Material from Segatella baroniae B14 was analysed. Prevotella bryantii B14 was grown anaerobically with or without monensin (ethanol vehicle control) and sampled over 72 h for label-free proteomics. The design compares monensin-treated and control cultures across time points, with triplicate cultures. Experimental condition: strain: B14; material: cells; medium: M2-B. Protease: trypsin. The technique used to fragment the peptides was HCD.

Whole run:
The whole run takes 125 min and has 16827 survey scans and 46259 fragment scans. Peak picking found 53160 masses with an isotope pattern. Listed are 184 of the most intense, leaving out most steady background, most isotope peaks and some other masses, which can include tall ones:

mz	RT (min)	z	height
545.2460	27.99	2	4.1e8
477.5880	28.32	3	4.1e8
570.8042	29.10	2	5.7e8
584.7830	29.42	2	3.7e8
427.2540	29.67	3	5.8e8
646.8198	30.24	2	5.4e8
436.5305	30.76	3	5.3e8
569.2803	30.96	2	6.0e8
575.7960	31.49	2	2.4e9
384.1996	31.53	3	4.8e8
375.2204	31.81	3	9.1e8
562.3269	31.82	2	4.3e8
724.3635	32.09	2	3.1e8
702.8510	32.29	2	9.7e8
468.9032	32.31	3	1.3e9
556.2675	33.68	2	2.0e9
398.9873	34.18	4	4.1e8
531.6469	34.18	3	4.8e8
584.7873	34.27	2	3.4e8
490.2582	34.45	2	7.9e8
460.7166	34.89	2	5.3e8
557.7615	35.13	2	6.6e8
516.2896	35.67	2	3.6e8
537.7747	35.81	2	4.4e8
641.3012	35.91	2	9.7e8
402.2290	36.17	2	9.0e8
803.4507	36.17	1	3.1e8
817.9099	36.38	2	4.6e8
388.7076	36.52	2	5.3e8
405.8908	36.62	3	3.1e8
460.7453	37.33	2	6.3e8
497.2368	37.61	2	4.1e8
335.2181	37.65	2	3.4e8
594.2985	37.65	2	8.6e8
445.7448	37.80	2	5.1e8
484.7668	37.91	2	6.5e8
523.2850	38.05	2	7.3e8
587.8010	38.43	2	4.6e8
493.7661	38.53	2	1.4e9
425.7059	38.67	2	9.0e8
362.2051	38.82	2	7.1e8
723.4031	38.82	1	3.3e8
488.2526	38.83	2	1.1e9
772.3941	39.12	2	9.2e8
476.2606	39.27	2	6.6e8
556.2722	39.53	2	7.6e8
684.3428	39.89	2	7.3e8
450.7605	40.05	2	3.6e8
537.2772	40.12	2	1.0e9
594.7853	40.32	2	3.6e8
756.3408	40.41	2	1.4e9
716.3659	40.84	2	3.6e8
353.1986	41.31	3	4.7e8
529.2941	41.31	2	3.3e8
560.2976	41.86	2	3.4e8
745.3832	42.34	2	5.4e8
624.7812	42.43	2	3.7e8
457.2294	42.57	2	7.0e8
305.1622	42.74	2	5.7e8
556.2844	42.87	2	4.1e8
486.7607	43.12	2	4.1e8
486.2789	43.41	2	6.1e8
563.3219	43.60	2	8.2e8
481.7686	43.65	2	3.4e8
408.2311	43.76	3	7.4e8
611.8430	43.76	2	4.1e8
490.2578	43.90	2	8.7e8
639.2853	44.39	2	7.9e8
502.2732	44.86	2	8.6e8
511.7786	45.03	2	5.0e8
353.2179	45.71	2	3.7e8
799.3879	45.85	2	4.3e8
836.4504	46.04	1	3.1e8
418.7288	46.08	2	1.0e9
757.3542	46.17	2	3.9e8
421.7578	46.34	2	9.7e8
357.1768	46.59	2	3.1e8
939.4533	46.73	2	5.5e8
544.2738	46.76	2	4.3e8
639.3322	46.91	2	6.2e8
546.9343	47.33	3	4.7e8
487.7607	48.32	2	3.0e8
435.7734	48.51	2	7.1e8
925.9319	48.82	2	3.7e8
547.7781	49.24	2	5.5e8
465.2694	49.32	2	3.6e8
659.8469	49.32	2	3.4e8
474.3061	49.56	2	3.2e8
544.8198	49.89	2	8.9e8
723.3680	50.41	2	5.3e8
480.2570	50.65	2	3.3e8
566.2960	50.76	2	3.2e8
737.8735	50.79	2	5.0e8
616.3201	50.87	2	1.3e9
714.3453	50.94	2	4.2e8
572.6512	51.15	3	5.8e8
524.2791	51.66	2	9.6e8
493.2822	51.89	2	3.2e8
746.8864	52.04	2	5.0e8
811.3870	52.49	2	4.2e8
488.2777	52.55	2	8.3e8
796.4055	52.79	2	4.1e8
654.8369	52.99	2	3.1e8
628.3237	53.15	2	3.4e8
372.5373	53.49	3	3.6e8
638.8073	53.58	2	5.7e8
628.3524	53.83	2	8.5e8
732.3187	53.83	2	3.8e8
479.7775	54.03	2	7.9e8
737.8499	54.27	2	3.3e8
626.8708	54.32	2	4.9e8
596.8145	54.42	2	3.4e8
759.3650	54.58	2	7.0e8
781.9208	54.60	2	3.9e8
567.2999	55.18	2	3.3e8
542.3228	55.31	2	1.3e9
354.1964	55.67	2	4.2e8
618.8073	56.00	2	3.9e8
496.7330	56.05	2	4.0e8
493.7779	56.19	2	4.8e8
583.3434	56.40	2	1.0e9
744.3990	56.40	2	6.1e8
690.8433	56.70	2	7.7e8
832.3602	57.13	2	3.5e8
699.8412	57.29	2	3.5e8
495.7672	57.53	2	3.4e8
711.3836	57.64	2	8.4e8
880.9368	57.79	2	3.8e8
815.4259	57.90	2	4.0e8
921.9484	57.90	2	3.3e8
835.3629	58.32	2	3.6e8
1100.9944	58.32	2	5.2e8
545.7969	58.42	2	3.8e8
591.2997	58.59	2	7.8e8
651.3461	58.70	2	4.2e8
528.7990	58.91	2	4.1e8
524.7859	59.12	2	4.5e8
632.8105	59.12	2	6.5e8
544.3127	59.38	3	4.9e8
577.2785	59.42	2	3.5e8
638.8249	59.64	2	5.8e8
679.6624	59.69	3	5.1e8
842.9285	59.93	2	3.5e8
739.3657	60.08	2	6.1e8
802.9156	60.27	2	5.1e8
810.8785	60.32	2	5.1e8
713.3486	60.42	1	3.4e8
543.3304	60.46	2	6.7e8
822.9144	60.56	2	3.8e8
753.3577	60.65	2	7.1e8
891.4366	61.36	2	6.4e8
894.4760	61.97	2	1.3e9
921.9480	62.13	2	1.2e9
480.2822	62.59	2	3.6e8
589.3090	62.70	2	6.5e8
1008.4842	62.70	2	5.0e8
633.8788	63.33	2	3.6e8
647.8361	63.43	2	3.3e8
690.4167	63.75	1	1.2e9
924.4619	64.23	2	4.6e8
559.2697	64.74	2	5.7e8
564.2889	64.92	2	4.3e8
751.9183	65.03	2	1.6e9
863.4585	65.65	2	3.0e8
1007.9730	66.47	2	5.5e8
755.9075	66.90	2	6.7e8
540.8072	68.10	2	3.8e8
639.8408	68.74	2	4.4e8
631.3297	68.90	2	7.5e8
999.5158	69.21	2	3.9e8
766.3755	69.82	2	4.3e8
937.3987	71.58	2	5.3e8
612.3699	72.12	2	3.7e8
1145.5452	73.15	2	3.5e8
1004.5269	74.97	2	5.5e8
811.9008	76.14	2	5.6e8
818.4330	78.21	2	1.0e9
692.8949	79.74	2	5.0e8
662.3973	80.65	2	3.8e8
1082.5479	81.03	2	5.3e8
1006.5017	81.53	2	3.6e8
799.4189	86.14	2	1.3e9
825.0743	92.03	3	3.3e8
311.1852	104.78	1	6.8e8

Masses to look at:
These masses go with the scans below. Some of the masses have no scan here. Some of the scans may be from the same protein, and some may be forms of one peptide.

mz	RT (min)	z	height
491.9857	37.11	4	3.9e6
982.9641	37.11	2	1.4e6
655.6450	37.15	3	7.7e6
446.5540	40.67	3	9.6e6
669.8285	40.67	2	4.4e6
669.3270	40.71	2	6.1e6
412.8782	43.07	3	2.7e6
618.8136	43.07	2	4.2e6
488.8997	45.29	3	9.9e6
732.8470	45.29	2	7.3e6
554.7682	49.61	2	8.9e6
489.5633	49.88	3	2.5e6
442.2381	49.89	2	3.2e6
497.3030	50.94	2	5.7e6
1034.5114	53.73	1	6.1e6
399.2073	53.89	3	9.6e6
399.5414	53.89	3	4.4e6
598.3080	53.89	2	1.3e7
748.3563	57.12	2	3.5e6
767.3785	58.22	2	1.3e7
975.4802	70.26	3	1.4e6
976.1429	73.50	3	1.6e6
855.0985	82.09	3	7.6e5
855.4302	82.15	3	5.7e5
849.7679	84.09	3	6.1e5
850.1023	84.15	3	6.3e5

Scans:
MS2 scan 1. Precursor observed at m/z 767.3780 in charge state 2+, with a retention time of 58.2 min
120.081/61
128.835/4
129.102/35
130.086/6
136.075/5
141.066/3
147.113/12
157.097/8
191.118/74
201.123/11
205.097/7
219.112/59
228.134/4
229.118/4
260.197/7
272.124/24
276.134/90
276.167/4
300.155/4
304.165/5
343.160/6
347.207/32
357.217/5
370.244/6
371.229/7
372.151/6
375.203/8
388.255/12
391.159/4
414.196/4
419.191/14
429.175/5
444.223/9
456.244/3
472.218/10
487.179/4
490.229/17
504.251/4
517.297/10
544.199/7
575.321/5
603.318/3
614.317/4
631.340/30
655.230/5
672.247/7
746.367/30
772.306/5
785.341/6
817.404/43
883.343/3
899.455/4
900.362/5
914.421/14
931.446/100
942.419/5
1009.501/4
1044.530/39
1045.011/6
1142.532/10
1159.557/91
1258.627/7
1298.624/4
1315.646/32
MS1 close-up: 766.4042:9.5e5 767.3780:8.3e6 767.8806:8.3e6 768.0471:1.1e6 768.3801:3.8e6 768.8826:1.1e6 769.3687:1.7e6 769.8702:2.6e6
Best hit: AFGVDINADNEQIK
Estimated confidence: confident, 99%
Peaks accounted for: 147.113 y1+ +K, 260.197 y2+ +I, 388.255 y3+ +Q, 517.297 y4+ +E, 631.340 y5+ +N, 746.367 y6+ +D, 817.404 y7+ +A, 931.446 y8+ +N, 1044.530 y9+ +I, 1159.557 y10+ +D, 1258.627 y11+ +V, 1315.646 y12+ +G, 219.112 b2+ +AF, 276.134 b3+ +G, 375.203 b4+ +V, 490.229 b5+ +D, 603.318 b6+ +I, 129.102 y1-H2O+, 130.086 y1-NH3+, 370.244 y3-H2O+, 371.229 y3-NH3+, 614.317 y5-NH3+, 914.421 y8-NH3+, 1142.532 y10-NH3+, 1298.624 y12-NH3+, 472.218 b5-H2O+, 191.118 a2+, 347.207 a4+, 575.321 a6+, 157.097 internal GV, 201.123 internal DI-CO, 205.097 internal FG, 228.134 internal IN, 229.118 internal DI, 272.124 internal GVD, 304.165 internal FGV, 343.160 internal DIN, 372.151 internal NEQ, 414.196 internal DINA, 419.191 internal FGVD, 487.179 internal DNEQ, 120.081 imm(F)

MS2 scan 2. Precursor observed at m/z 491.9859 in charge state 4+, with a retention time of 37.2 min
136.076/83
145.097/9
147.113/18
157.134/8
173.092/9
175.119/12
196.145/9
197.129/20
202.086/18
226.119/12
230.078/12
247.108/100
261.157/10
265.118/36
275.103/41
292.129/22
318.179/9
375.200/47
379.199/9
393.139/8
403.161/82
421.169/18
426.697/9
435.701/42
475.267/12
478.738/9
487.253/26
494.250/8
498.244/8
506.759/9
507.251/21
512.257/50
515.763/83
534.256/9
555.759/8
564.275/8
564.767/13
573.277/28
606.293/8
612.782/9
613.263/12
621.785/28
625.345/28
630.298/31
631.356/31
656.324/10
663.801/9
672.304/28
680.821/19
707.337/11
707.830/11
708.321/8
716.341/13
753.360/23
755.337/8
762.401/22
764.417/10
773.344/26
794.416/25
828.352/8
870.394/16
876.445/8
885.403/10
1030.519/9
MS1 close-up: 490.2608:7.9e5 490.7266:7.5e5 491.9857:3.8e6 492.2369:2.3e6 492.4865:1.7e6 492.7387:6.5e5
Best hit: EYQLATNDGPNHLHGGNK
Estimated confidence: confident, 99%
Peaks accounted for: 147.113 y1+ +K, 261.157 y2+ +N, 318.179 y3+ +G, 375.200 y4+ +G, 512.257 y5+ +H, 625.345 y6+ +L, 762.401 y7+ +H, 876.445 y8+ +N, 487.253 y9++ +P, 1030.519 y10+ +G, 515.763 y10++, 573.277 y11++ +D, 630.298 y12++ +N, 680.821 y13++ +T, 716.341 y14++ +A, 421.169 b3+ +EYQ, 534.256 b4+ +L, 478.738 y9-NH3++, 507.251 y10-NH3++, 564.275 y11-H2O++, 564.767 y11-NH3++, 621.785 y12-NH3++, 672.304 y13-NH3++, 707.337 y14-H2O++, 707.830 y14-NH3++, 275.103 b2-H2O+, 403.161 b3-H2O+, 265.118 a2+, 145.097 internal AT-CO, 173.092 internal AT, 230.078 internal ND, 292.129 internal YQ, 656.324 internal PNHLHG, 136.076 imm(Y)

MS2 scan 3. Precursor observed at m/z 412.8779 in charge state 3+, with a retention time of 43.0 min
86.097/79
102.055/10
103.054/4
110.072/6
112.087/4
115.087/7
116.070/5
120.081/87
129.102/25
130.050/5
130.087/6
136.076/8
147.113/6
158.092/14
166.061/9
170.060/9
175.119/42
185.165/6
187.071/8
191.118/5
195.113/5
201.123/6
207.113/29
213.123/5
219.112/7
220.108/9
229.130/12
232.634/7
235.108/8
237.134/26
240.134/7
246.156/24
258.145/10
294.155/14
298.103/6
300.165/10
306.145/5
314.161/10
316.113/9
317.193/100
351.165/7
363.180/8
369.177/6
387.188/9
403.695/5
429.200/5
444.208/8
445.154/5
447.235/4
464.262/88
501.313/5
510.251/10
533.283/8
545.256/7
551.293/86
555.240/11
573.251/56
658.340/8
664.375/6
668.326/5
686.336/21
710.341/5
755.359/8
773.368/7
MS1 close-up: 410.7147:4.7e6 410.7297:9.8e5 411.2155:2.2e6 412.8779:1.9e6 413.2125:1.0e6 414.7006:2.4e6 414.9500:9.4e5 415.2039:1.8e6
Best hit: KEEGELSFAAR
Estimated confidence: confident, 99%
Peaks accounted for: 175.119 y1+ +R, 246.156 y2+ +A, 317.193 y3+ +A, 464.262 y4+ +F, 232.634 y4++, 551.293 y5+ +S, 664.375 y6+ +L, 258.145 b2+ +KE, 387.188 b3+ +E, 444.208 b4+ +G, 573.251 b5+ +E, 686.336 b6+ +L, 773.368 b7+ +S, 158.092 y1-NH3+, 229.130 y2-NH3+, 300.165 y3-NH3+, 447.235 y4-NH3+, 533.283 y5-H2O+, 240.134 b2-H2O+, 369.177 b3-H2O+, 555.240 b5-H2O+, 668.326 b6-H2O+, 755.359 b7-H2O+, 545.256 a5+, 658.340 a6+, 187.071 internal EG, 191.118 internal FA-CO, 201.123 internal LS, 207.113 internal SF-CO, 219.112 internal FA, 235.108 internal SF, 298.103 internal EEG-H2O, 306.145 internal SFA, 316.113 internal EEG, 429.200 internal EGEL, 445.154 internal EEGE, 86.097 imm(L/I), 102.055 imm(E), 112.087 imm(R-NH3), 120.081 imm(F)

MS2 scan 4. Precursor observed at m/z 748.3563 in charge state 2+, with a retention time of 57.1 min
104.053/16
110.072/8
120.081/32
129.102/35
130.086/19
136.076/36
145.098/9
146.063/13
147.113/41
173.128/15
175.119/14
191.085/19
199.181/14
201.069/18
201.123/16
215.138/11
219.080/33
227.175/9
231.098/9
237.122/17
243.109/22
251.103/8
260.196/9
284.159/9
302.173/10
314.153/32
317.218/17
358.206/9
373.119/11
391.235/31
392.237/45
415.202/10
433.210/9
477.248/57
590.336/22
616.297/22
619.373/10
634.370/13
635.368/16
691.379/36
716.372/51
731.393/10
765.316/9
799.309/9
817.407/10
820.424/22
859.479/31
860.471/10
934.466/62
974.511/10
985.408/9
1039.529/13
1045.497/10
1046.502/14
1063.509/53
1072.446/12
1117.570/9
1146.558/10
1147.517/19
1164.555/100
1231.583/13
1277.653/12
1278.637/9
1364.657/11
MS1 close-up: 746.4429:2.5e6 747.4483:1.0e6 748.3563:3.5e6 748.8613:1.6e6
Best hit: MSITENETIC[+57.0215]GLK
Estimated confidence: confident, 99%
Peaks accounted for: 147.113 y1+ +K, 260.196 y2+ +L, 317.218 y3+ +G, 477.248 y4+ +C[+57.0215], 590.336 y5+ +I, 691.379 y6+ +T, 820.424 y7+ +E, 934.466 y8+ +N, 1063.509 y9+ +E, 1164.555 y10+ +T, 219.080 b2+ +MS, 433.210 b4+ +IT, 129.102 y1-H2O+, 130.086 y1-NH3+, 1045.497 y9-H2O+, 201.069 b2-H2O+, 314.153 b3-H2O+, 415.202 b4-H2O+, 191.085 a2+, 173.128 internal SI-CO, 201.123 internal SI, 215.138 internal IT, 231.098 internal TE, 284.159 internal SIT-H2O, 302.173 internal SIT, 104.053 imm(M)

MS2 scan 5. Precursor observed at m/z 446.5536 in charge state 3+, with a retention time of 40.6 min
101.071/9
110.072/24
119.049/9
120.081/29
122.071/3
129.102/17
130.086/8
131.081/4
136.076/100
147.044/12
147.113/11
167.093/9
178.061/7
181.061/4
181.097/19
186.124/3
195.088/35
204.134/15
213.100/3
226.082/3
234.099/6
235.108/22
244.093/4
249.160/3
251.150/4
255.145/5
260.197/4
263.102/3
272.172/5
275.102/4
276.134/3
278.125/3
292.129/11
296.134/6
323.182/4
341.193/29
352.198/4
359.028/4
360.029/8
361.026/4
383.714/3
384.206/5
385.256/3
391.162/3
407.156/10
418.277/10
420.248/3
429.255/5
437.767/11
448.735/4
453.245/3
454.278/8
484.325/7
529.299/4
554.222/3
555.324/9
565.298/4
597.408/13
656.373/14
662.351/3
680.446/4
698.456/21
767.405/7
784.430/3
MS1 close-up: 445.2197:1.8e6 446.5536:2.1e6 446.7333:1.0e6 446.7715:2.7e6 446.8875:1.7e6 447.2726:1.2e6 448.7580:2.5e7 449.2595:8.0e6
Best hit: YQDFQTTIHGK
Estimated confidence: confident, 99%
Peaks accounted for: 147.113 y1+ +K, 204.134 y2+ +G, 341.193 y3+ +H, 454.278 y4+ +I, 555.324 y5+ +T, 656.373 y6+ +T, 784.430 y7+ +Q, 292.129 b2+ +YQ, 407.156 b3+ +D, 554.222 b4+ +F, 129.102 y1-H2O+, 130.086 y1-NH3+, 186.124 y2-H2O+, 323.182 y3-H2O+, 767.405 y7-NH3+, 383.714 y7-H2O++, 384.206 y7-NH3++, 275.102 b2-NH3+, 235.108 internal DF-CO, 244.093 internal QD, 251.150 internal IH, 263.102 internal DF, 276.134 internal FQ, 352.198 internal TIH, 391.162 internal QDF, 453.245 internal TTIH, 101.071 imm(Q), 110.072 imm(H), 120.081 imm(F), 136.076 imm(Y)
Apparently also in the isolation window: GHTLVIPR [z=2] - 195.088 b2+, 272.172 y2+, 296.134 b3+, 385.256 y3+, 484.325 y4+, 597.408 y5+, 698.456 y6+

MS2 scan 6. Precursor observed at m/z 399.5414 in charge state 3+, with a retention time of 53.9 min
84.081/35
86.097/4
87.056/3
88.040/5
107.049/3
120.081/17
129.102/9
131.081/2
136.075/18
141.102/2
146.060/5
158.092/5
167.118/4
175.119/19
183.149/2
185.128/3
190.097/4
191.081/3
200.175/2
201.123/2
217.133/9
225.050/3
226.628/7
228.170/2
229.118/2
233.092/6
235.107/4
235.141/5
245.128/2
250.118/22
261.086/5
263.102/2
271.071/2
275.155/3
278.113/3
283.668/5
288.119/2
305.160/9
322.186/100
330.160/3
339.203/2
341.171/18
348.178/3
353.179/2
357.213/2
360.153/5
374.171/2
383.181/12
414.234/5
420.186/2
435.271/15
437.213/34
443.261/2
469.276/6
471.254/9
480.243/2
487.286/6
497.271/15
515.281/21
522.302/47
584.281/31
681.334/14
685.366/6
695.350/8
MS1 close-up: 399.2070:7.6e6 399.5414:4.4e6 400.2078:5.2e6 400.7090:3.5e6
Best hit: KVEGTPFDFR via the M+1 peak
Estimated confidence: confident, 99%
Peaks accounted for: 175.119 y1+ +R, 322.186 y2+ +F, 437.213 y3+ +D, 584.281 y4+ +F, 681.334 y5+ +P, 341.171 y5++, 228.170 b2+ +KV, 357.213 b3+ +E, 414.234 b4+ +G, 515.281 b5+ +T, 158.092 y1-NH3+, 305.160 y2-NH3+, 420.186 y3-NH3+, 383.181 y6-NH3++, 339.203 b3-H2O+, 497.271 b5-H2O+, 200.175 a2+, 487.286 a5+, 201.123 internal VE-CO, 217.133 internal PF-CO, 229.118 internal VE, 235.107 internal FD-CO, 245.128 internal PF, 263.102 internal FD, 288.119 internal EGT, 360.153 internal PFD, 84.081 imm(K-NH3), 88.040 imm(D), 120.081 imm(F)

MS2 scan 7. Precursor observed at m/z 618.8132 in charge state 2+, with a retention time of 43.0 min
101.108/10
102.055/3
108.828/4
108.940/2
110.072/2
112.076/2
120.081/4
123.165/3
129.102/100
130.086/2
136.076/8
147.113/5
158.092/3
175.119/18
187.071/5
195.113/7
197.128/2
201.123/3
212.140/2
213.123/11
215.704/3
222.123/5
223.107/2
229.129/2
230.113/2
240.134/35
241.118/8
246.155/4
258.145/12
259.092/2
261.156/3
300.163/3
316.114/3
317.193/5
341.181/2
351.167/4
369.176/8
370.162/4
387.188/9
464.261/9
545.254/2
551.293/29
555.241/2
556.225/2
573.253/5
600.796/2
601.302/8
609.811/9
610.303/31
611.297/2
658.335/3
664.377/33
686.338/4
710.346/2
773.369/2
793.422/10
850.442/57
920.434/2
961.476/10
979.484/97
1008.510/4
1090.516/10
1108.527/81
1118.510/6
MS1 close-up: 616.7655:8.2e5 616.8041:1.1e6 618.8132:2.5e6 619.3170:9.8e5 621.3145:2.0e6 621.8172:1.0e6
Same neutral mass as scan 3, in a different charge state and at about the same time. Recurring here: that scan's b6+, b7+, y1+, y2+, y3+, y4+, y5+ and y6+.
Best hit: KEEGELSFAAR
Estimated confidence: confident, 99%
Peaks accounted for: 175.119 y1+ +R, 246.155 y2+ +A, 317.193 y3+ +A, 464.261 y4+ +F, 551.293 y5+ +S, 664.377 y6+ +L, 793.422 y7+ +E, 850.442 y8+ +G, 979.484 y9+ +E, 1108.527 y10+ +E, 258.145 b2+ +KE, 387.188 b3+ +E, 573.253 b5+ +GE, 686.338 b6+ +L, 773.369 b7+ +S, 920.434 b8+ +F, 158.092 y1-NH3+, 229.129 y2-NH3+, 961.476 y9-H2O+, 1090.516 y10-H2O+, 240.134 b2-H2O+, 241.118 b2-NH3+, 369.176 b3-H2O+, 370.162 b3-NH3+, 555.241 b5-H2O+, 556.225 b5-NH3+, 101.108 a1+, 545.254 a5+, 609.811 precursor-H2O++, 610.303 precursor-NH3++, 187.071 internal EG, 201.123 internal LS, 259.092 internal EE, 316.114 internal EEG, 102.055 imm(E), 120.081 imm(F)

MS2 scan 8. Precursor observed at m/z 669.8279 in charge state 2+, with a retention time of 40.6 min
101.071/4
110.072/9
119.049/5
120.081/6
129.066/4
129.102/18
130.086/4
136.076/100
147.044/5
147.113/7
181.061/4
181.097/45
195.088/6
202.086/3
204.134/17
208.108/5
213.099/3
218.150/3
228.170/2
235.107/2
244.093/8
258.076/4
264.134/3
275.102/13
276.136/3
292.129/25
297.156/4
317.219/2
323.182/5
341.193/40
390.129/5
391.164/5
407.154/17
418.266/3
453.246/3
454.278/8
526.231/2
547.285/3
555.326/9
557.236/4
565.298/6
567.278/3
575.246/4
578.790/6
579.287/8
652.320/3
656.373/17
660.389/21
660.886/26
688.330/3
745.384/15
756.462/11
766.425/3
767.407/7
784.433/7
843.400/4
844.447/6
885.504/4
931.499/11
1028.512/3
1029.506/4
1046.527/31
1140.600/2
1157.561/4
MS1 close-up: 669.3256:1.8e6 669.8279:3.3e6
Best hit: YQDFQTTIHGK via the M+1 peak
Estimated confidence: confident, 99%
Peaks accounted for: 147.113 y1+ +K, 204.134 y2+ +G, 341.193 y3+ +H, 454.278 y4+ +I, 555.326 y5+ +T, 656.373 y6+ +T, 784.433 y7+ +Q, 931.499 y8+ +F, 1046.527 y9+ +D, 292.129 b2+ +YQ, 407.154 b3+ +D, 129.102 y1-H2O+, 130.086 y1-NH3+, 323.182 y3-H2O+, 766.425 y7-H2O+, 767.407 y7-NH3+, 1028.512 y9-H2O+, 1029.506 y9-NH3+, 1157.561 y10-NH3+, 578.790 y10-H2O++, 579.287 y10-NH3++, 275.102 b2-NH3+, 390.129 b3-NH3+, 264.134 a2+, 195.088 internal HG, 244.093 internal QD, 276.136 internal FQ, 391.164 internal QDF, 453.246 internal TTIH, 101.071 imm(Q), 110.072 imm(H), 120.081 imm(F), 136.076 imm(Y)

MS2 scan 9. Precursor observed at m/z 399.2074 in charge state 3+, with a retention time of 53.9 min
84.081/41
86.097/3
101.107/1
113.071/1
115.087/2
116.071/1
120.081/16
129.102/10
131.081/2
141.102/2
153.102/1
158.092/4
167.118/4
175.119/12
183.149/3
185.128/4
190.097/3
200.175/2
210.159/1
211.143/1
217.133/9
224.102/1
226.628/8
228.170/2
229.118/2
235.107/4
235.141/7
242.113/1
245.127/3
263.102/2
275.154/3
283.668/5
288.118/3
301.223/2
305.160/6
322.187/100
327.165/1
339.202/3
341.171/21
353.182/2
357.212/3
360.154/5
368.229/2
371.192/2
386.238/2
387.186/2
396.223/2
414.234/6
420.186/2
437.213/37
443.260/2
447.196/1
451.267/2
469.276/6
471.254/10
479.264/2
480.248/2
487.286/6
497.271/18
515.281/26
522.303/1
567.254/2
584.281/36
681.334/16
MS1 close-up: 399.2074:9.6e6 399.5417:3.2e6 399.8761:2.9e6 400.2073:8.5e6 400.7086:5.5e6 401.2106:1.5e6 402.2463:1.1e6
Best hit: KVEGTPFDFR
Estimated confidence: confident, 99%
Peaks accounted for: 175.119 y1+ +R, 322.187 y2+ +F, 437.213 y3+ +D, 584.281 y4+ +F, 681.334 y5+ +P, 341.171 y5++, 228.170 b2+ +KV, 357.212 b3+ +E, 414.234 b4+ +G, 515.281 b5+ +T, 158.092 y1-NH3+, 305.160 y2-NH3+, 420.186 y3-NH3+, 567.254 y4-NH3+, 210.159 b2-H2O+, 211.143 b2-NH3+, 339.202 b3-H2O+, 396.223 b4-H2O+, 497.271 b5-H2O+, 101.107 a1+, 200.175 a2+, 386.238 a4+, 487.286 a5+, 217.133 internal PF-CO, 229.118 internal VE, 235.107 internal FD-CO, 245.127 internal PF, 263.102 internal FD, 288.118 internal EGT, 360.154 internal PFD, 387.186 internal VEGT, 84.081 imm(K-NH3), 120.081 imm(F)

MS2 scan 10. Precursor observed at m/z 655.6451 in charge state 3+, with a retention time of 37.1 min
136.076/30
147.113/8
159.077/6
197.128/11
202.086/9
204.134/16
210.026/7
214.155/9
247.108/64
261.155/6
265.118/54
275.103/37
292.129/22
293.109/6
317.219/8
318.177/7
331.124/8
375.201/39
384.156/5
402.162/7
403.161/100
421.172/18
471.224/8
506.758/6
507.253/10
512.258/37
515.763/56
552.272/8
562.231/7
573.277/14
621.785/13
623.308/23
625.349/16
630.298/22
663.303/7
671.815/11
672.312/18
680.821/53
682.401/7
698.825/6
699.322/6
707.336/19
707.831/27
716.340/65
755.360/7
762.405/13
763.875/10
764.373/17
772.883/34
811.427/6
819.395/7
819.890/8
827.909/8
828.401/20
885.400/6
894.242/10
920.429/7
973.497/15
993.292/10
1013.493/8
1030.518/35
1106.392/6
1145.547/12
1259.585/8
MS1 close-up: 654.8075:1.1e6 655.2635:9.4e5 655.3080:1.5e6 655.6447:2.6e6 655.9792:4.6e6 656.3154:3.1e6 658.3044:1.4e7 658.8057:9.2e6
Same neutral mass as scan 2, at another charge and at about the same time. Shared peaks include that scan's y5+, y7+, y10+, y10++, y11++, y12++, y13++ and y14++.
Best hit: EYQLATNDGPNHLHGGNK
Estimated confidence: confident, 99%
Peaks accounted for: 147.113 y1+ +K, 261.155 y2+ +N, 318.177 y3+ +G, 375.201 y4+ +G, 512.258 y5+ +H, 762.405 y7+ +HL, 973.497 y9+ +PN, 1030.518 y10+ +G, 515.763 y10++, 1145.547 y11+ +D, 573.277 y11++, 1259.585 y12+ +N, 630.298 y12++, 680.821 y13++ +T, 716.340 y14++ +A, 772.883 y15++ +L, 421.172 b3+ +EYQ, 1013.493 y10-NH3+, 507.253 y10-NH3++, 621.785 y12-NH3++, 671.815 y13-H2O++, 672.312 y13-NH3++, 707.336 y14-H2O++, 707.831 y14-NH3++, 763.875 y15-H2O++, 764.373 y15-NH3++, 827.909 y16-H2O++, 828.401 y16-NH3++, 275.103 b2-H2O+, 403.161 b3-H2O+, 265.118 a2+, 292.129 internal YQ, 331.124 internal TND, 402.162 internal ATND, 136.076 imm(Y)

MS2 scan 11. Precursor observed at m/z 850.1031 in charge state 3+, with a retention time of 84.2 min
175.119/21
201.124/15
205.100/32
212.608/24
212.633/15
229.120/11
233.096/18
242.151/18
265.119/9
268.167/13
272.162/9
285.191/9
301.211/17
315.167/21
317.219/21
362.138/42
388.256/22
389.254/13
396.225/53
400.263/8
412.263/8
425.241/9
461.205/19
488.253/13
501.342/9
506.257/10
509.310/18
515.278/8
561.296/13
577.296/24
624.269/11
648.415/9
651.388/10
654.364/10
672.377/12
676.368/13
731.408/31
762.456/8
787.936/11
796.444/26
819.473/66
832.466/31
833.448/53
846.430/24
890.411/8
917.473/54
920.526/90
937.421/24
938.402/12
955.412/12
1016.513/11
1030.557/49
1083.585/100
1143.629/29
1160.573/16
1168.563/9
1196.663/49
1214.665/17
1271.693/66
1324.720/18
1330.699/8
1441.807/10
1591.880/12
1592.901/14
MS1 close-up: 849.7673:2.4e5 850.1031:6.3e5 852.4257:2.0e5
Best hit: TMEVYTTEPGLQLYTGNFLAGIK via the M+2 peak
Estimated confidence: confident, 99%
Peaks accounted for: 317.219 y3+ +GIK, 388.256 y4+ +A, 501.342 y5+ +L, 648.415 y6+ +F, 762.456 y7+ +N, 819.473 y8+ +G, 920.526 y9+ +T, 1083.585 y10+ +Y, 1196.663 y11+ +L, 1324.720 y12+ +Q, 1591.880 y15+ +PGL, 796.444 y15++, 233.096 b2+ +TM, 362.138 b3+ +E, 461.205 b4+ +V, 624.269 b5+ +Y, 955.412 b8+ +TTE, 654.364 y12-NH3++, 787.936 y15-NH3++, 205.100 a2+, 201.124 internal EV-CO, 229.120 internal EV, 242.151 internal LQ, 265.119 internal YT, 268.167 internal PGL, 396.225 internal PGLQ, 509.310 internal PGLQL, 672.377 internal PGLQLY

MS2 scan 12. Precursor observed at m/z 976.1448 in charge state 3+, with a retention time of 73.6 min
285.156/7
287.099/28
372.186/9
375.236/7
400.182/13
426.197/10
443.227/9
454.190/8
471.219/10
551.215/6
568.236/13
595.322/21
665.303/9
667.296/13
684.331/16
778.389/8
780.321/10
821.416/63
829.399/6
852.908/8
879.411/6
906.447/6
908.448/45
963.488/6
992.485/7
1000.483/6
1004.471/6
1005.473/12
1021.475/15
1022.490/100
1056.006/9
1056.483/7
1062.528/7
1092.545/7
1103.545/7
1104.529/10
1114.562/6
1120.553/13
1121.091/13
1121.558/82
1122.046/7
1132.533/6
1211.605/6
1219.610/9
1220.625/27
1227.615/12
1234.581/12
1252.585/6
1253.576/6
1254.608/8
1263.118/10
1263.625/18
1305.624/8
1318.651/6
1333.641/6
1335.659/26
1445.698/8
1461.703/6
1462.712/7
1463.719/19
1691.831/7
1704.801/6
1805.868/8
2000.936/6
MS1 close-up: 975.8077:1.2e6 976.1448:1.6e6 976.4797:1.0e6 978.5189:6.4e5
Best hit: N[+0.9840]GNLANVIQGHDNIQDVVNSPEGYLSR via the M+2 peak
Estimated confidence: tentative, 60%
Runners-up: NGN[+0.9840]LANVIQGHDNIQDVVNSPEGYLSR via the M+2 peak (doubtful, 30%)
Peaks accounted for, taking the likeliest candidate: 375.236 y3+ +LSR, 595.322 y5+ +GY, 821.416 y7+ +PE, 908.448 y8+ +S, 1022.490 y9+ +N, 1121.558 y10+ +V, 1220.625 y11+ +V, 1335.659 y12+ +D, 1463.719 y13+ +Q, 1805.868 y16+ +DNI, 1000.483 y18++ +GH, 1227.615 y22++, 1263.118 y23++ +A, 287.099 b3+ +N[+0.9840]GN, 400.182 b4+ +L, 471.219 b5+ +A, 684.331 b7+ +NV, 1234.581 b12+, 1461.703 b14+ +NI, 1704.801 b16+ +QD, 852.908 b16++, 1004.471 y9-H2O+, 1005.473 y9-NH3+, 1103.545 y10-H2O+, 1104.529 y10-NH3+, 1318.651 y12-NH3+, 1445.698 y13-H2O+, 1056.006 y19-NH3++, 1254.608 y23-NH3++, 454.190 b5-NH3+, 568.236 b6-NH3+, 667.296 b7-NH3+, 372.186 a4+, 443.227 a5+, 1462.712 precursor++, 285.156 internal GNL, 1263.625 y23++ iso1

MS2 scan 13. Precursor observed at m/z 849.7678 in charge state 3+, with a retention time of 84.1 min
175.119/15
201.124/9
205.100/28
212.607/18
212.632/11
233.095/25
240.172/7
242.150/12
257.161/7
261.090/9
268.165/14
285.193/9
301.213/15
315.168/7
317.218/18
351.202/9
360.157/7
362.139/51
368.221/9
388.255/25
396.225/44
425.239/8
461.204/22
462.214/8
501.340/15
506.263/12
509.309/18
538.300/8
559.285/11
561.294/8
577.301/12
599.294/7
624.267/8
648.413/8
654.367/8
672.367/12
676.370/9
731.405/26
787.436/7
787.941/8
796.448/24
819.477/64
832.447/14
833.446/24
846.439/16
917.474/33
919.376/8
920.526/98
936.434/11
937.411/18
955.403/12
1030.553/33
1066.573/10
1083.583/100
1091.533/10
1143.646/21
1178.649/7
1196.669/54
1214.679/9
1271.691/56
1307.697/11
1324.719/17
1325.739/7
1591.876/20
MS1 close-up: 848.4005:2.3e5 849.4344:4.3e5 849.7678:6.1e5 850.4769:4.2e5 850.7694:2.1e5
Best hit: TMEVYTTEPGLQLYTGNFLAGIK via the M+1 peak
Estimated confidence: confident, 99%
Peaks accounted for: 317.218 y3+ +GIK, 388.255 y4+ +A, 501.340 y5+ +L, 648.413 y6+ +F, 819.477 y8+ +GN, 920.526 y9+ +T, 1083.583 y10+ +Y, 1196.669 y11+ +L, 1324.719 y12+ +Q, 1591.876 y15+ +PGL, 796.448 y15++, 233.095 b2+ +TM, 362.139 b3+ +E, 461.204 b4+ +V, 624.267 b5+ +Y, 955.403 b8+ +TTE, 1066.573 y10-NH3+, 1178.649 y11-H2O+, 1307.697 y12-NH3+, 787.436 y15-H2O++, 787.941 y15-NH3++, 937.411 b8-H2O+, 205.100 a2+, 242.150 internal LQ, 261.090 internal ME, 268.165 internal PGL, 360.157 internal MEV, 396.225 internal PGLQ, 506.263 internal QLYT, 509.309 internal PGLQL, 672.367 internal PGLQLY

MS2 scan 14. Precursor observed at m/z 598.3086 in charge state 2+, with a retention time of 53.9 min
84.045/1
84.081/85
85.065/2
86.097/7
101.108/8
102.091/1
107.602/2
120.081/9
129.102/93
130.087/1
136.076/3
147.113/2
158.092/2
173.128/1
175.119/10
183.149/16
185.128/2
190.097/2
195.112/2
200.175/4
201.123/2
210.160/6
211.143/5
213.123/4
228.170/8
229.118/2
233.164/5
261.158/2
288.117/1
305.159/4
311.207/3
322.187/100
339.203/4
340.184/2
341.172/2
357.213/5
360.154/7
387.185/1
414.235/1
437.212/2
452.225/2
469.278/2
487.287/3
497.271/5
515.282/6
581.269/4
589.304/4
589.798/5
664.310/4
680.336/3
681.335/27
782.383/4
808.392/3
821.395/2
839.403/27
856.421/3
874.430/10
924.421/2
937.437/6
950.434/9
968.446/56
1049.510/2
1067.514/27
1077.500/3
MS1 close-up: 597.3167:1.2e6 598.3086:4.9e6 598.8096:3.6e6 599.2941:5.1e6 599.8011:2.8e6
The same neutral mass as scan 9, at another charge and at about the same time. The peaks in common include that scan's b3+, b4+, b5+, y1+, y2+, y3+, y5+ and y5++.
Best hit: KVEGTPFDFR
Estimated confidence: confident, 99%
Peaks accounted for: 175.119 y1+ +R, 322.187 y2+ +F, 437.212 y3+ +D, 681.335 y5+ +PF, 341.172 y5++, 782.383 y6+ +T, 839.403 y7+ +G, 968.446 y8+ +E, 1067.514 y9+ +V, 228.170 b2+ +KV, 357.213 b3+ +E, 414.235 b4+ +G, 515.282 b5+ +T, 874.430 b8+ +PFD, 158.092 y1-NH3+, 305.159 y2-NH3+, 664.310 y5-NH3+, 821.395 y7-H2O+, 950.434 y8-H2O+, 1049.510 y9-H2O+, 210.160 b2-H2O+, 211.143 b2-NH3+, 339.203 b3-H2O+, 340.184 b3-NH3+, 497.271 b5-H2O+, 856.421 b8-H2O+, 101.108 a1+, 200.175 a2+, 487.287 a5+, 589.304 precursor-H2O++, 589.798 precursor-NH3++, 201.123 internal VE-CO, 229.118 internal VE, 288.117 internal EGT, 360.154 internal PFD, 387.185 internal VEGT, 84.045 imm(E-H2O), 84.081 imm(K-NH3), 120.081 imm(F)

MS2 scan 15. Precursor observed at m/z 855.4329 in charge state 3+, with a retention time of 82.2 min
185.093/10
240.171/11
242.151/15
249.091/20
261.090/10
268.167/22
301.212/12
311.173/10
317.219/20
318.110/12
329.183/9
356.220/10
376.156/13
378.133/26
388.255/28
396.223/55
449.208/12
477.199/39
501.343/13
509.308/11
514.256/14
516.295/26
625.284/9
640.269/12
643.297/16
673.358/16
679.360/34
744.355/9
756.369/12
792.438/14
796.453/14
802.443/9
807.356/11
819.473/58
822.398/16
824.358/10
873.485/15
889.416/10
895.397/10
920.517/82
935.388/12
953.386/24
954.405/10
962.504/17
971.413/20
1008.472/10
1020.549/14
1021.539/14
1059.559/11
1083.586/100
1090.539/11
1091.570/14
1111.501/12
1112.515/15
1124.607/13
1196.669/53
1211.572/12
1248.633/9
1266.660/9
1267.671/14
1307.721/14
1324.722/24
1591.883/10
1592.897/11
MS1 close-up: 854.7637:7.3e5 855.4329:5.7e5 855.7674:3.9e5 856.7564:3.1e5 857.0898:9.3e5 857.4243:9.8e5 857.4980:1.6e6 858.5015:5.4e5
Best hit: TM[+15.9949]EVYTTEPGLQLYTGNFLAGIK via the M+2 peak
Estimated confidence: confident, 99%
Peaks accounted for: 317.219 y3+ +GIK, 388.255 y4+ +A, 501.343 y5+ +L, 819.473 y8+ +GNF, 920.517 y9+ +T, 1083.586 y10+ +Y, 1196.669 y11+ +L, 1324.722 y12+ +Q, 1591.883 y15+ +PGL, 796.453 y15++, 249.091 b2+ +TM[+15.9949], 378.133 b3+ +E, 477.199 b4+ +V, 640.269 b5+ +Y, 971.413 b8+ +TTE, 802.443 y8-NH3+, 1307.721 y12-NH3+, 185.093 b2-CH4SO+, 824.358 b7-H2O+, 953.386 b8-H2O+, 449.208 a4+, 242.151 internal LQ, 268.167 internal PGL, 376.156 internal M[+15.9949]EV, 396.223 internal PGLQ, 509.308 internal PGLQL, 1592.897 y15+ iso1

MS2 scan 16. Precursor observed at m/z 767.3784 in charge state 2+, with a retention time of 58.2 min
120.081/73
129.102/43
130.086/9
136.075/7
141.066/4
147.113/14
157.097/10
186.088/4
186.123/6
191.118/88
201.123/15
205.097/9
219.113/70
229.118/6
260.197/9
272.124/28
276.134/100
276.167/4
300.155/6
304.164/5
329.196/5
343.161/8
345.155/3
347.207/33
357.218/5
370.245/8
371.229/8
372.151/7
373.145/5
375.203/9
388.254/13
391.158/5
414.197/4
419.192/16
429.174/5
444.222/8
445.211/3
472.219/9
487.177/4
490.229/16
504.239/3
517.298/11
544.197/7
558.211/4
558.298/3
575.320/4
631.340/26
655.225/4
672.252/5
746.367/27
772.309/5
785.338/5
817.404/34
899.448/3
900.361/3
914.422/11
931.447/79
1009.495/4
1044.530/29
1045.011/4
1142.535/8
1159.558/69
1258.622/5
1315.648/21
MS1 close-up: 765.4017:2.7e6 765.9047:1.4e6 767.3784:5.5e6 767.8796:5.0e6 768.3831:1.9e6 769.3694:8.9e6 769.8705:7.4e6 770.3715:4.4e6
Same precursor as scan 1 and at about the same time. Shared peaks include scan 1's y5+, y6+, y7+, y8+, y9+, y10+, y11+ and y12+.
Best hit: AFGVDINADNEQIK
Estimated confidence: confident, 99%
Peaks accounted for: 147.113 y1+ +K, 260.197 y2+ +I, 388.254 y3+ +Q, 517.298 y4+ +E, 631.340 y5+ +N, 746.367 y6+ +D, 817.404 y7+ +A, 931.447 y8+ +N, 1044.530 y9+ +I, 1159.558 y10+ +D, 1258.622 y11+ +V, 1315.648 y12+ +G, 219.113 b2+ +AF, 276.134 b3+ +G, 375.203 b4+ +V, 490.229 b5+ +D, 129.102 y1-H2O+, 130.086 y1-NH3+, 370.245 y3-H2O+, 371.229 y3-NH3+, 914.422 y8-NH3+, 1142.535 y10-NH3+, 472.219 b5-H2O+, 191.118 a2+, 347.207 a4+, 157.097 internal GV, 186.088 internal NA, 201.123 internal DI-CO, 205.097 internal FG, 229.118 internal DI, 272.124 internal GVD, 304.164 internal FGV, 343.161 internal DIN, 372.151 internal NEQ, 414.197 internal DINA, 419.192 internal FGVD, 487.177 internal DNEQ, 120.081 imm(F)

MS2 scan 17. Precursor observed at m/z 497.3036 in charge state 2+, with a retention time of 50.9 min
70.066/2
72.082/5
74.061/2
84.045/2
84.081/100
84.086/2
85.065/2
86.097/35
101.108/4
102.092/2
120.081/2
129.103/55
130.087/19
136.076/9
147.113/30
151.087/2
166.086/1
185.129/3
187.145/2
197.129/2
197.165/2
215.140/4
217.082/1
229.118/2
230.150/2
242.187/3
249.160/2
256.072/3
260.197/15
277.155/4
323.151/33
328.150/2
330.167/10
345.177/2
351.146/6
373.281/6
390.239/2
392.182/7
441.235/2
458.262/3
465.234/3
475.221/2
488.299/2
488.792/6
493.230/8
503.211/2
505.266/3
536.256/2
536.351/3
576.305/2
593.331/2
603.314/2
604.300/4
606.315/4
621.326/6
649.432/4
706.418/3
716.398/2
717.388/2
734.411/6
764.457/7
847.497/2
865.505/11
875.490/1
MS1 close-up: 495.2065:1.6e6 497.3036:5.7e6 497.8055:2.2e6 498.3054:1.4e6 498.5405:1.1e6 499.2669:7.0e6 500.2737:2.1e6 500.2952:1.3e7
Best hit: KTDLYILK
Estimated confidence: confident, 99%
Peaks accounted for: 147.113 y1+ +K, 260.197 y2+ +L, 373.281 y3+ +I, 536.351 y4+ +Y, 649.432 y5+ +L, 764.457 y6+ +D, 865.505 y7+ +T, 230.150 b2+ +KT, 345.177 b3+ +D, 458.262 b4+ +L, 621.326 b5+ +Y, 734.411 b6+ +I, 847.497 b7+ +L, 129.103 y1-H2O+, 130.087 y1-NH3+, 242.187 y2-H2O+, 328.150 b3-NH3+, 441.235 b4-NH3+, 603.314 b5-H2O+, 604.300 b5-NH3+, 716.398 b6-H2O+, 717.388 b6-NH3+, 101.108 a1+, 593.331 a5+, 706.418 a6+, 488.299 precursor-H2O++, 488.792 precursor-NH3++, 330.167 internal TDL, 390.239 internal LYI, 392.182 internal DLY, 493.230 internal TDLY, 505.266 internal DLYI, 74.061 imm(T), 84.081 imm(K-NH3), 86.097 imm(L/I), 136.076 imm(Y)

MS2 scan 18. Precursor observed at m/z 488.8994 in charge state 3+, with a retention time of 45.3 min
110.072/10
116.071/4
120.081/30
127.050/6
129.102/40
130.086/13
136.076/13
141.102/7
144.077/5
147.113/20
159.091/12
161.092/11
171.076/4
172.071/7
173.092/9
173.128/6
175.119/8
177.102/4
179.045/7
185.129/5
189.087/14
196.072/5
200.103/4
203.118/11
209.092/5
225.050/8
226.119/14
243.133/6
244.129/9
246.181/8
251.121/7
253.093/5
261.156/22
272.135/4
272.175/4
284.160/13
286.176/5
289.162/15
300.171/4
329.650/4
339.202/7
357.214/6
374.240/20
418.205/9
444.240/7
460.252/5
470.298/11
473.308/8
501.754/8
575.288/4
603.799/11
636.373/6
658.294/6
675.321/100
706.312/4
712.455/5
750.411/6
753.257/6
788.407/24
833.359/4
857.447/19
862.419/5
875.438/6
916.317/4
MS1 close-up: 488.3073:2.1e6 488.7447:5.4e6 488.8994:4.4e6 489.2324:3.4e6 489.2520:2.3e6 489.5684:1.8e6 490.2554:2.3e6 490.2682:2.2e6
Best hit: NGSGFDHNYVLNK
Estimated confidence: confident, 99%
Peaks accounted for: 147.113 y1+ +K, 261.156 y2+ +N, 374.240 y3+ +L, 473.308 y4+ +V, 636.373 y5+ +Y, 750.411 y6+ +N, 444.240 y7++ +H, 501.754 y8++ +D, 575.288 y9++ +F, 603.799 y10++ +G, 172.071 b2+ +NG, 129.102 y1-H2O+, 130.086 y1-NH3+, 244.129 y2-NH3+, 357.214 y3-NH3+, 144.077 a2+, 110.072 imm(H), 120.081 imm(F), 136.076 imm(Y)
Apparently also in the isolation window: TSIWAENR [z=2] - 175.119 y1+, 189.087 b2+, 289.162 y2+, 418.205 y3+, 675.321 y5+, 788.407 y6+, 875.438 y7+

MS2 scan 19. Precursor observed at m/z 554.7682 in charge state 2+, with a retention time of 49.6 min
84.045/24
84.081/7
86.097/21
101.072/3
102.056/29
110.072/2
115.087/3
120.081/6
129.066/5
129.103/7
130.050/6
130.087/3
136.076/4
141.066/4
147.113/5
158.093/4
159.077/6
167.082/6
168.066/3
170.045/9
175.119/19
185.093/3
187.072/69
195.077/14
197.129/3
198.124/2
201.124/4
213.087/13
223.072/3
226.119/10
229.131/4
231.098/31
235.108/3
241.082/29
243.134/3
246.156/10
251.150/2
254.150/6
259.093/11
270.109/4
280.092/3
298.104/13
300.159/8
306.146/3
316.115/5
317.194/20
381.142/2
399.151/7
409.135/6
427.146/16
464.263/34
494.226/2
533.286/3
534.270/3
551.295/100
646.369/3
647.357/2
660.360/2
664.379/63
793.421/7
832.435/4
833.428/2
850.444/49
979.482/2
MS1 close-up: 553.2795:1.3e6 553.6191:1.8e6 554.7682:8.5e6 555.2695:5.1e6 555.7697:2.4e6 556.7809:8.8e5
Compared with scan 7, the neutral mass is about 128.09 Da lighter. The peaks in common include that scan's y2+, y3+, y4+, y5+, y6+, y7+, y8+ and y9+. Shifted by that mass: scan 7's b3+ to 259.093 (b2+ here).
Best hit: EEGELSFAAR
Estimated confidence: confident, 99%
Peaks accounted for: 175.119 y1+ +R, 246.156 y2+ +A, 317.194 y3+ +A, 464.263 y4+ +F, 551.295 y5+ +S, 664.379 y6+ +L, 793.421 y7+ +E, 850.444 y8+ +G, 979.482 y9+ +E, 259.093 b2+ +EE, 316.115 b3+ +G, 158.093 y1-NH3+, 229.131 y2-NH3+, 533.286 y5-H2O+, 534.270 y5-NH3+, 646.369 y6-H2O+, 647.357 y6-NH3+, 832.435 y8-H2O+, 241.082 b2-H2O+, 298.104 b3-H2O+, 427.146 b4-H2O+, 102.056 a1+, 231.098 a2+, 159.077 internal EG-CO, 187.072 internal EG, 201.124 internal LS, 235.108 internal SF, 243.134 internal EL, 306.146 internal SFA, 84.045 imm(E-H2O), 86.097 imm(L/I), 120.081 imm(F)

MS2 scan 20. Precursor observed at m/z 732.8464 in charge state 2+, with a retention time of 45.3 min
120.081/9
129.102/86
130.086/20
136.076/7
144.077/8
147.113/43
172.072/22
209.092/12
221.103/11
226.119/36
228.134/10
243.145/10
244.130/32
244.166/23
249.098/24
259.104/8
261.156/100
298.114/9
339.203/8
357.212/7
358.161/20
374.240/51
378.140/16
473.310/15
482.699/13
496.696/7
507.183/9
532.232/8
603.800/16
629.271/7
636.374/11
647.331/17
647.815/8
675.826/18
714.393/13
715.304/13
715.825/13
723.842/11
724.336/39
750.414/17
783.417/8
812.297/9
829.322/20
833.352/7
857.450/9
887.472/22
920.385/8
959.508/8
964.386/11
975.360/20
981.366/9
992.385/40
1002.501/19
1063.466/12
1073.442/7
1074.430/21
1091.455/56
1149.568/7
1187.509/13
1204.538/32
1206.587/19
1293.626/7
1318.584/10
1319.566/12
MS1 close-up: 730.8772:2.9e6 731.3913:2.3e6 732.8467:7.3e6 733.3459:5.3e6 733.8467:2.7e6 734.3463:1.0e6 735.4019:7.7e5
The same neutral mass as scan 18, at another charge and at about the same time. Shared peaks include scan 18's b2+, y1+, y2+, y3+, y4+, y5+, y6+ and y10++.
Best hit: NGSGFDHNYVLNK
Estimated confidence: confident, 99%
Peaks accounted for: 147.113 y1+ +K, 261.156 y2+ +N, 374.240 y3+ +L, 473.310 y4+ +V, 636.374 y5+ +Y, 750.414 y6+ +N, 887.472 y7+ +H, 1002.501 y8+ +D, 1149.568 y9+ +F, 1206.587 y10+ +G, 603.800 y10++, 1293.626 y11+ +S, 675.826 y12++ +G, 172.072 b2+ +NG, 259.104 b3+ +S, 829.322 b8+, 992.385 b9+ +Y, 496.696 b9++, 1091.455 b10+ +V, 1204.538 b11+ +L, 1318.584 b12+ +N, 129.102 y1-H2O+, 130.086 y1-NH3+, 243.145 y2-H2O+, 244.130 y2-NH3+, 357.212 y3-NH3+, 298.114 b4-H2O+, 812.297 b8-NH3+, 975.360 b9-NH3+, 1073.442 b10-H2O+, 1074.430 b10-NH3+, 1187.509 b11-NH3+, 144.077 a2+, 964.386 a9+, 1063.466 a10+, 723.842 precursor-H2O++, 724.336 precursor-NH3++, 228.134 internal LN, 120.081 imm(F), 136.076 imm(Y)

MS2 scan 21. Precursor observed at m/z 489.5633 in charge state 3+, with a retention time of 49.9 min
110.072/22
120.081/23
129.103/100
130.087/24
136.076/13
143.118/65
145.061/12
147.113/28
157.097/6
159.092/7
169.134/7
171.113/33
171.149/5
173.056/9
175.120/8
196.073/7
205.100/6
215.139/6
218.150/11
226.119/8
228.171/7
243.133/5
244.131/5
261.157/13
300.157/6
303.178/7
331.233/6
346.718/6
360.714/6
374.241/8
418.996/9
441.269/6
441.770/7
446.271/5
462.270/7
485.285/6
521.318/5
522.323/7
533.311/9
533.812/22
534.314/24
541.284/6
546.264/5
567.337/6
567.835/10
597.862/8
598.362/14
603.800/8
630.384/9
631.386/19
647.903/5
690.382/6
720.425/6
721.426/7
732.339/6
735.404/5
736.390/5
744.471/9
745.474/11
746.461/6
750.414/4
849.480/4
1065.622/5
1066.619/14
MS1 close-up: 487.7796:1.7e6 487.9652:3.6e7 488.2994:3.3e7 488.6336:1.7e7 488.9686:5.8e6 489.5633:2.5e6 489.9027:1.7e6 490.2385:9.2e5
Best hit: N[+0.9840]GSGFDHNYVLNK via the M+1 peak
Estimated confidence: leaning, 80%
Peaks accounted for: 147.113 y1+ +K, 261.157 y2+ +N, 374.241 y3+ +L, 750.414 y6+ +NYV, 603.800 y10++, 173.056 b2+ +N[+0.9840]G, 129.103 y1-H2O+, 130.087 y1-NH3+, 244.131 y2-NH3+, 145.061 a2+, 110.072 imm(H), 120.081 imm(F), 136.076 imm(Y)

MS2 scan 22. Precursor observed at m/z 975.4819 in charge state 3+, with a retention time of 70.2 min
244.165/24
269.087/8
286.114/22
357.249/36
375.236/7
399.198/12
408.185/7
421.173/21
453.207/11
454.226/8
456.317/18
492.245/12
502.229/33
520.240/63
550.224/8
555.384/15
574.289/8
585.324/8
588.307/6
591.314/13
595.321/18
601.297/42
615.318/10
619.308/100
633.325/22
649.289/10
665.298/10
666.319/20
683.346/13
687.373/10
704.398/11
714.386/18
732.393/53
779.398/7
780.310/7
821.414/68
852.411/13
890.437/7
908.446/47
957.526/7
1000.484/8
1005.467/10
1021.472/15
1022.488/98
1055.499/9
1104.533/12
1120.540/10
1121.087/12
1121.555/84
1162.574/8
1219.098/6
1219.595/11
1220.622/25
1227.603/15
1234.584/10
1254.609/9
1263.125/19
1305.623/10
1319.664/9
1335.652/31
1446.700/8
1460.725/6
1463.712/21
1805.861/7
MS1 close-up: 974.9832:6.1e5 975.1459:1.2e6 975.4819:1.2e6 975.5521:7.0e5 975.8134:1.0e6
Best hit: NGNLANVIQGHDNIQDVVNSPEGYLSR via the M+1 peak
Estimated confidence: confident, 99%
Peaks accounted for: 375.236 y3+ +LSR, 595.321 y5+ +GY, 821.414 y7+ +PE, 908.446 y8+ +S, 1022.488 y9+ +N, 1121.555 y10+ +V, 1220.622 y11+ +V, 1335.652 y12+ +D, 1463.712 y13+ +Q, 1805.861 y16+ +DNI, 1000.484 y18++ +GH, 1227.603 y22++, 1263.125 y23++ +A, 1319.664 y24++ +L, 286.114 b3+ +NGN, 399.198 b4+ +L, 683.346 b7+ +ANV, 1460.725 b14+, 852.411 b16++ +QD, 890.437 y8-H2O+, 1005.467 y9-NH3+, 1104.533 y10-NH3+, 1055.499 y19-H2O++, 1219.098 y22-NH3++, 1254.609 y23-NH3++, 269.087 b3-NH3+, 453.207 b5-NH3+, 666.319 b7-NH3+, 779.398 b8-NH3+, 1219.595 y22-NH3++ iso1

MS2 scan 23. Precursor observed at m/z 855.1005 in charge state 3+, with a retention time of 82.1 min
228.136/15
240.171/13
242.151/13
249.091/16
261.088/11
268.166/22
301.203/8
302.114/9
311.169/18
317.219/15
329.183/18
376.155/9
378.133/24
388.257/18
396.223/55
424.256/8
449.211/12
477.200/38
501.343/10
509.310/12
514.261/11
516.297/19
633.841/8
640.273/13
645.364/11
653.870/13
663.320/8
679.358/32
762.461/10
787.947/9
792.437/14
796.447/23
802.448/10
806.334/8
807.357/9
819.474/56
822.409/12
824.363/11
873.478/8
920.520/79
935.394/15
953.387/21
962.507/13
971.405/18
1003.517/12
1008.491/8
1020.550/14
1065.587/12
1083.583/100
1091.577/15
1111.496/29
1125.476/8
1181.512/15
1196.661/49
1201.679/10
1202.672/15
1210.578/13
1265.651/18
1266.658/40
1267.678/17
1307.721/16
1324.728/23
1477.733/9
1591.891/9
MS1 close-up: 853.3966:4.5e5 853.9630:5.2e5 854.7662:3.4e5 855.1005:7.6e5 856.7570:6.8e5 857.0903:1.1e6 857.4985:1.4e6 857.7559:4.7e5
Best hit: TM[+15.9949]EVYTTEPGLQLYTGNFLAGIK via the M+1 peak
Estimated confidence: confident, 99%
Peaks accounted for: 317.219 y3+ +GIK, 388.257 y4+ +A, 501.343 y5+ +L, 762.461 y7+ +NF, 819.474 y8+ +G, 920.520 y9+ +T, 1083.583 y10+ +Y, 1196.661 y11+ +L, 1324.728 y12+ +Q, 1591.891 y15+ +PGL, 796.447 y15++, 249.091 b2+ +TM[+15.9949], 378.133 b3+ +E, 477.200 b4+ +V, 640.273 b5+ +Y, 971.405 b8+ +TTE, 1125.476 b10+ +PG, 802.448 y8-NH3+, 1065.587 y10-H2O+, 1307.721 y12-NH3+, 653.870 y12-H2O++, 787.947 y15-NH3++, 824.363 b7-H2O+, 953.387 b8-H2O+, 449.211 a4+, 242.151 internal LQ, 268.166 internal PGL, 376.155 internal M[+15.9949]EV, 396.223 internal PGLQ, 509.310 internal PGLQL

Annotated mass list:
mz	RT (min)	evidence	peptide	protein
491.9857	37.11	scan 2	EYQLATNDGPNHLHGGNK	Aldose 1-epimerase (D8DYR1)
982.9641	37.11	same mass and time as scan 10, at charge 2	EYQLATNDGPNHLHGGNK	Aldose 1-epimerase (D8DYR1)
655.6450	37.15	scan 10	EYQLATNDGPNHLHGGNK	Aldose 1-epimerase (D8DYR1)
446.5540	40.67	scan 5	YQDFQTTIHGK	Aldose 1-epimerase (D8DYR1)
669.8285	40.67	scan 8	YQDFQTTIHGK via the M+1 peak	Aldose 1-epimerase (D8DYR1)
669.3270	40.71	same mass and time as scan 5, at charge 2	YQDFQTTIHGK	Aldose 1-epimerase (D8DYR1)
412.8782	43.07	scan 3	KEEGELSFAAR	Aldose 1-epimerase (D8DYR1)
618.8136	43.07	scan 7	KEEGELSFAAR	Aldose 1-epimerase (D8DYR1)
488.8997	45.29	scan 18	NGSGFDHNYVLNK	Aldose 1-epimerase (D8DYR1)
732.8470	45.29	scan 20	NGSGFDHNYVLNK	Aldose 1-epimerase (D8DYR1)
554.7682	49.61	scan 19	EEGELSFAAR	Aldose 1-epimerase (D8DYR1)
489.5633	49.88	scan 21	N[+0.9840]GSGFDHNYVLNK via the M+1 peak (uncertain)	Aldose 1-epimerase (D8DYR1), if the peptide is right
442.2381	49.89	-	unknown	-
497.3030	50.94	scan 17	KTDLYILK	Aldose 1-epimerase (D8DYR1)
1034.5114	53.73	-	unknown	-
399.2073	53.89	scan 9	KVEGTPFDFR	Aldose 1-epimerase (D8DYR1)
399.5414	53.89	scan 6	KVEGTPFDFR via the M+1 peak	Aldose 1-epimerase (D8DYR1)
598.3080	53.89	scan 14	KVEGTPFDFR	Aldose 1-epimerase (D8DYR1)
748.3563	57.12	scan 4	MSITENETIC[+57.0215]GLK	Aldose 1-epimerase (D8DYR1)
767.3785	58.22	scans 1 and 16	AFGVDINADNEQIK	Aldose 1-epimerase (D8DYR1)
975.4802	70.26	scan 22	NGNLANVIQGHDNIQDVVNSPEGYLSR via the M+1 peak	Aldose 1-epimerase (D8DYR1)
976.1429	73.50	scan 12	N[+0.9840]GNLANVIQGHDNIQDVVNSPEGYLSR via the M+2 peak (uncertain)	Aldose 1-epimerase (D8DYR1)
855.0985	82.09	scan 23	TM[+15.9949]EVYTTEPGLQLYTGNFLAGIK via the M+1 peak	Aldose 1-epimerase (D8DYR1)
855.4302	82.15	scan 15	TM[+15.9949]EVYTTEPGLQLYTGNFLAGIK via the M+2 peak	Aldose 1-epimerase (D8DYR1)
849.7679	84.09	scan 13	TMEVYTTEPGLQLYTGNFLAGIK via the M+1 peak	Aldose 1-epimerase (D8DYR1)
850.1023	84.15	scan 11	TMEVYTTEPGLQLYTGNFLAGIK via the M+2 peak	Aldose 1-epimerase (D8DYR1)

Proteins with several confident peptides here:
- Scans 1, 2, 3, 4, 5, 6, 7, 8, 9, 10, 11, 12, 13, 14, 15, 16, 17, 18, 19, 20, 22 and 23: 11 peptides of Aldose 1-epimerase (PBR_2556, D8DYR1, Segatella baroniae). These scans cover residues 1-32, 57-83, 103-120, 229-238, 242-279 and 288-310 of its 362 residues. Scan 21 may belong here too.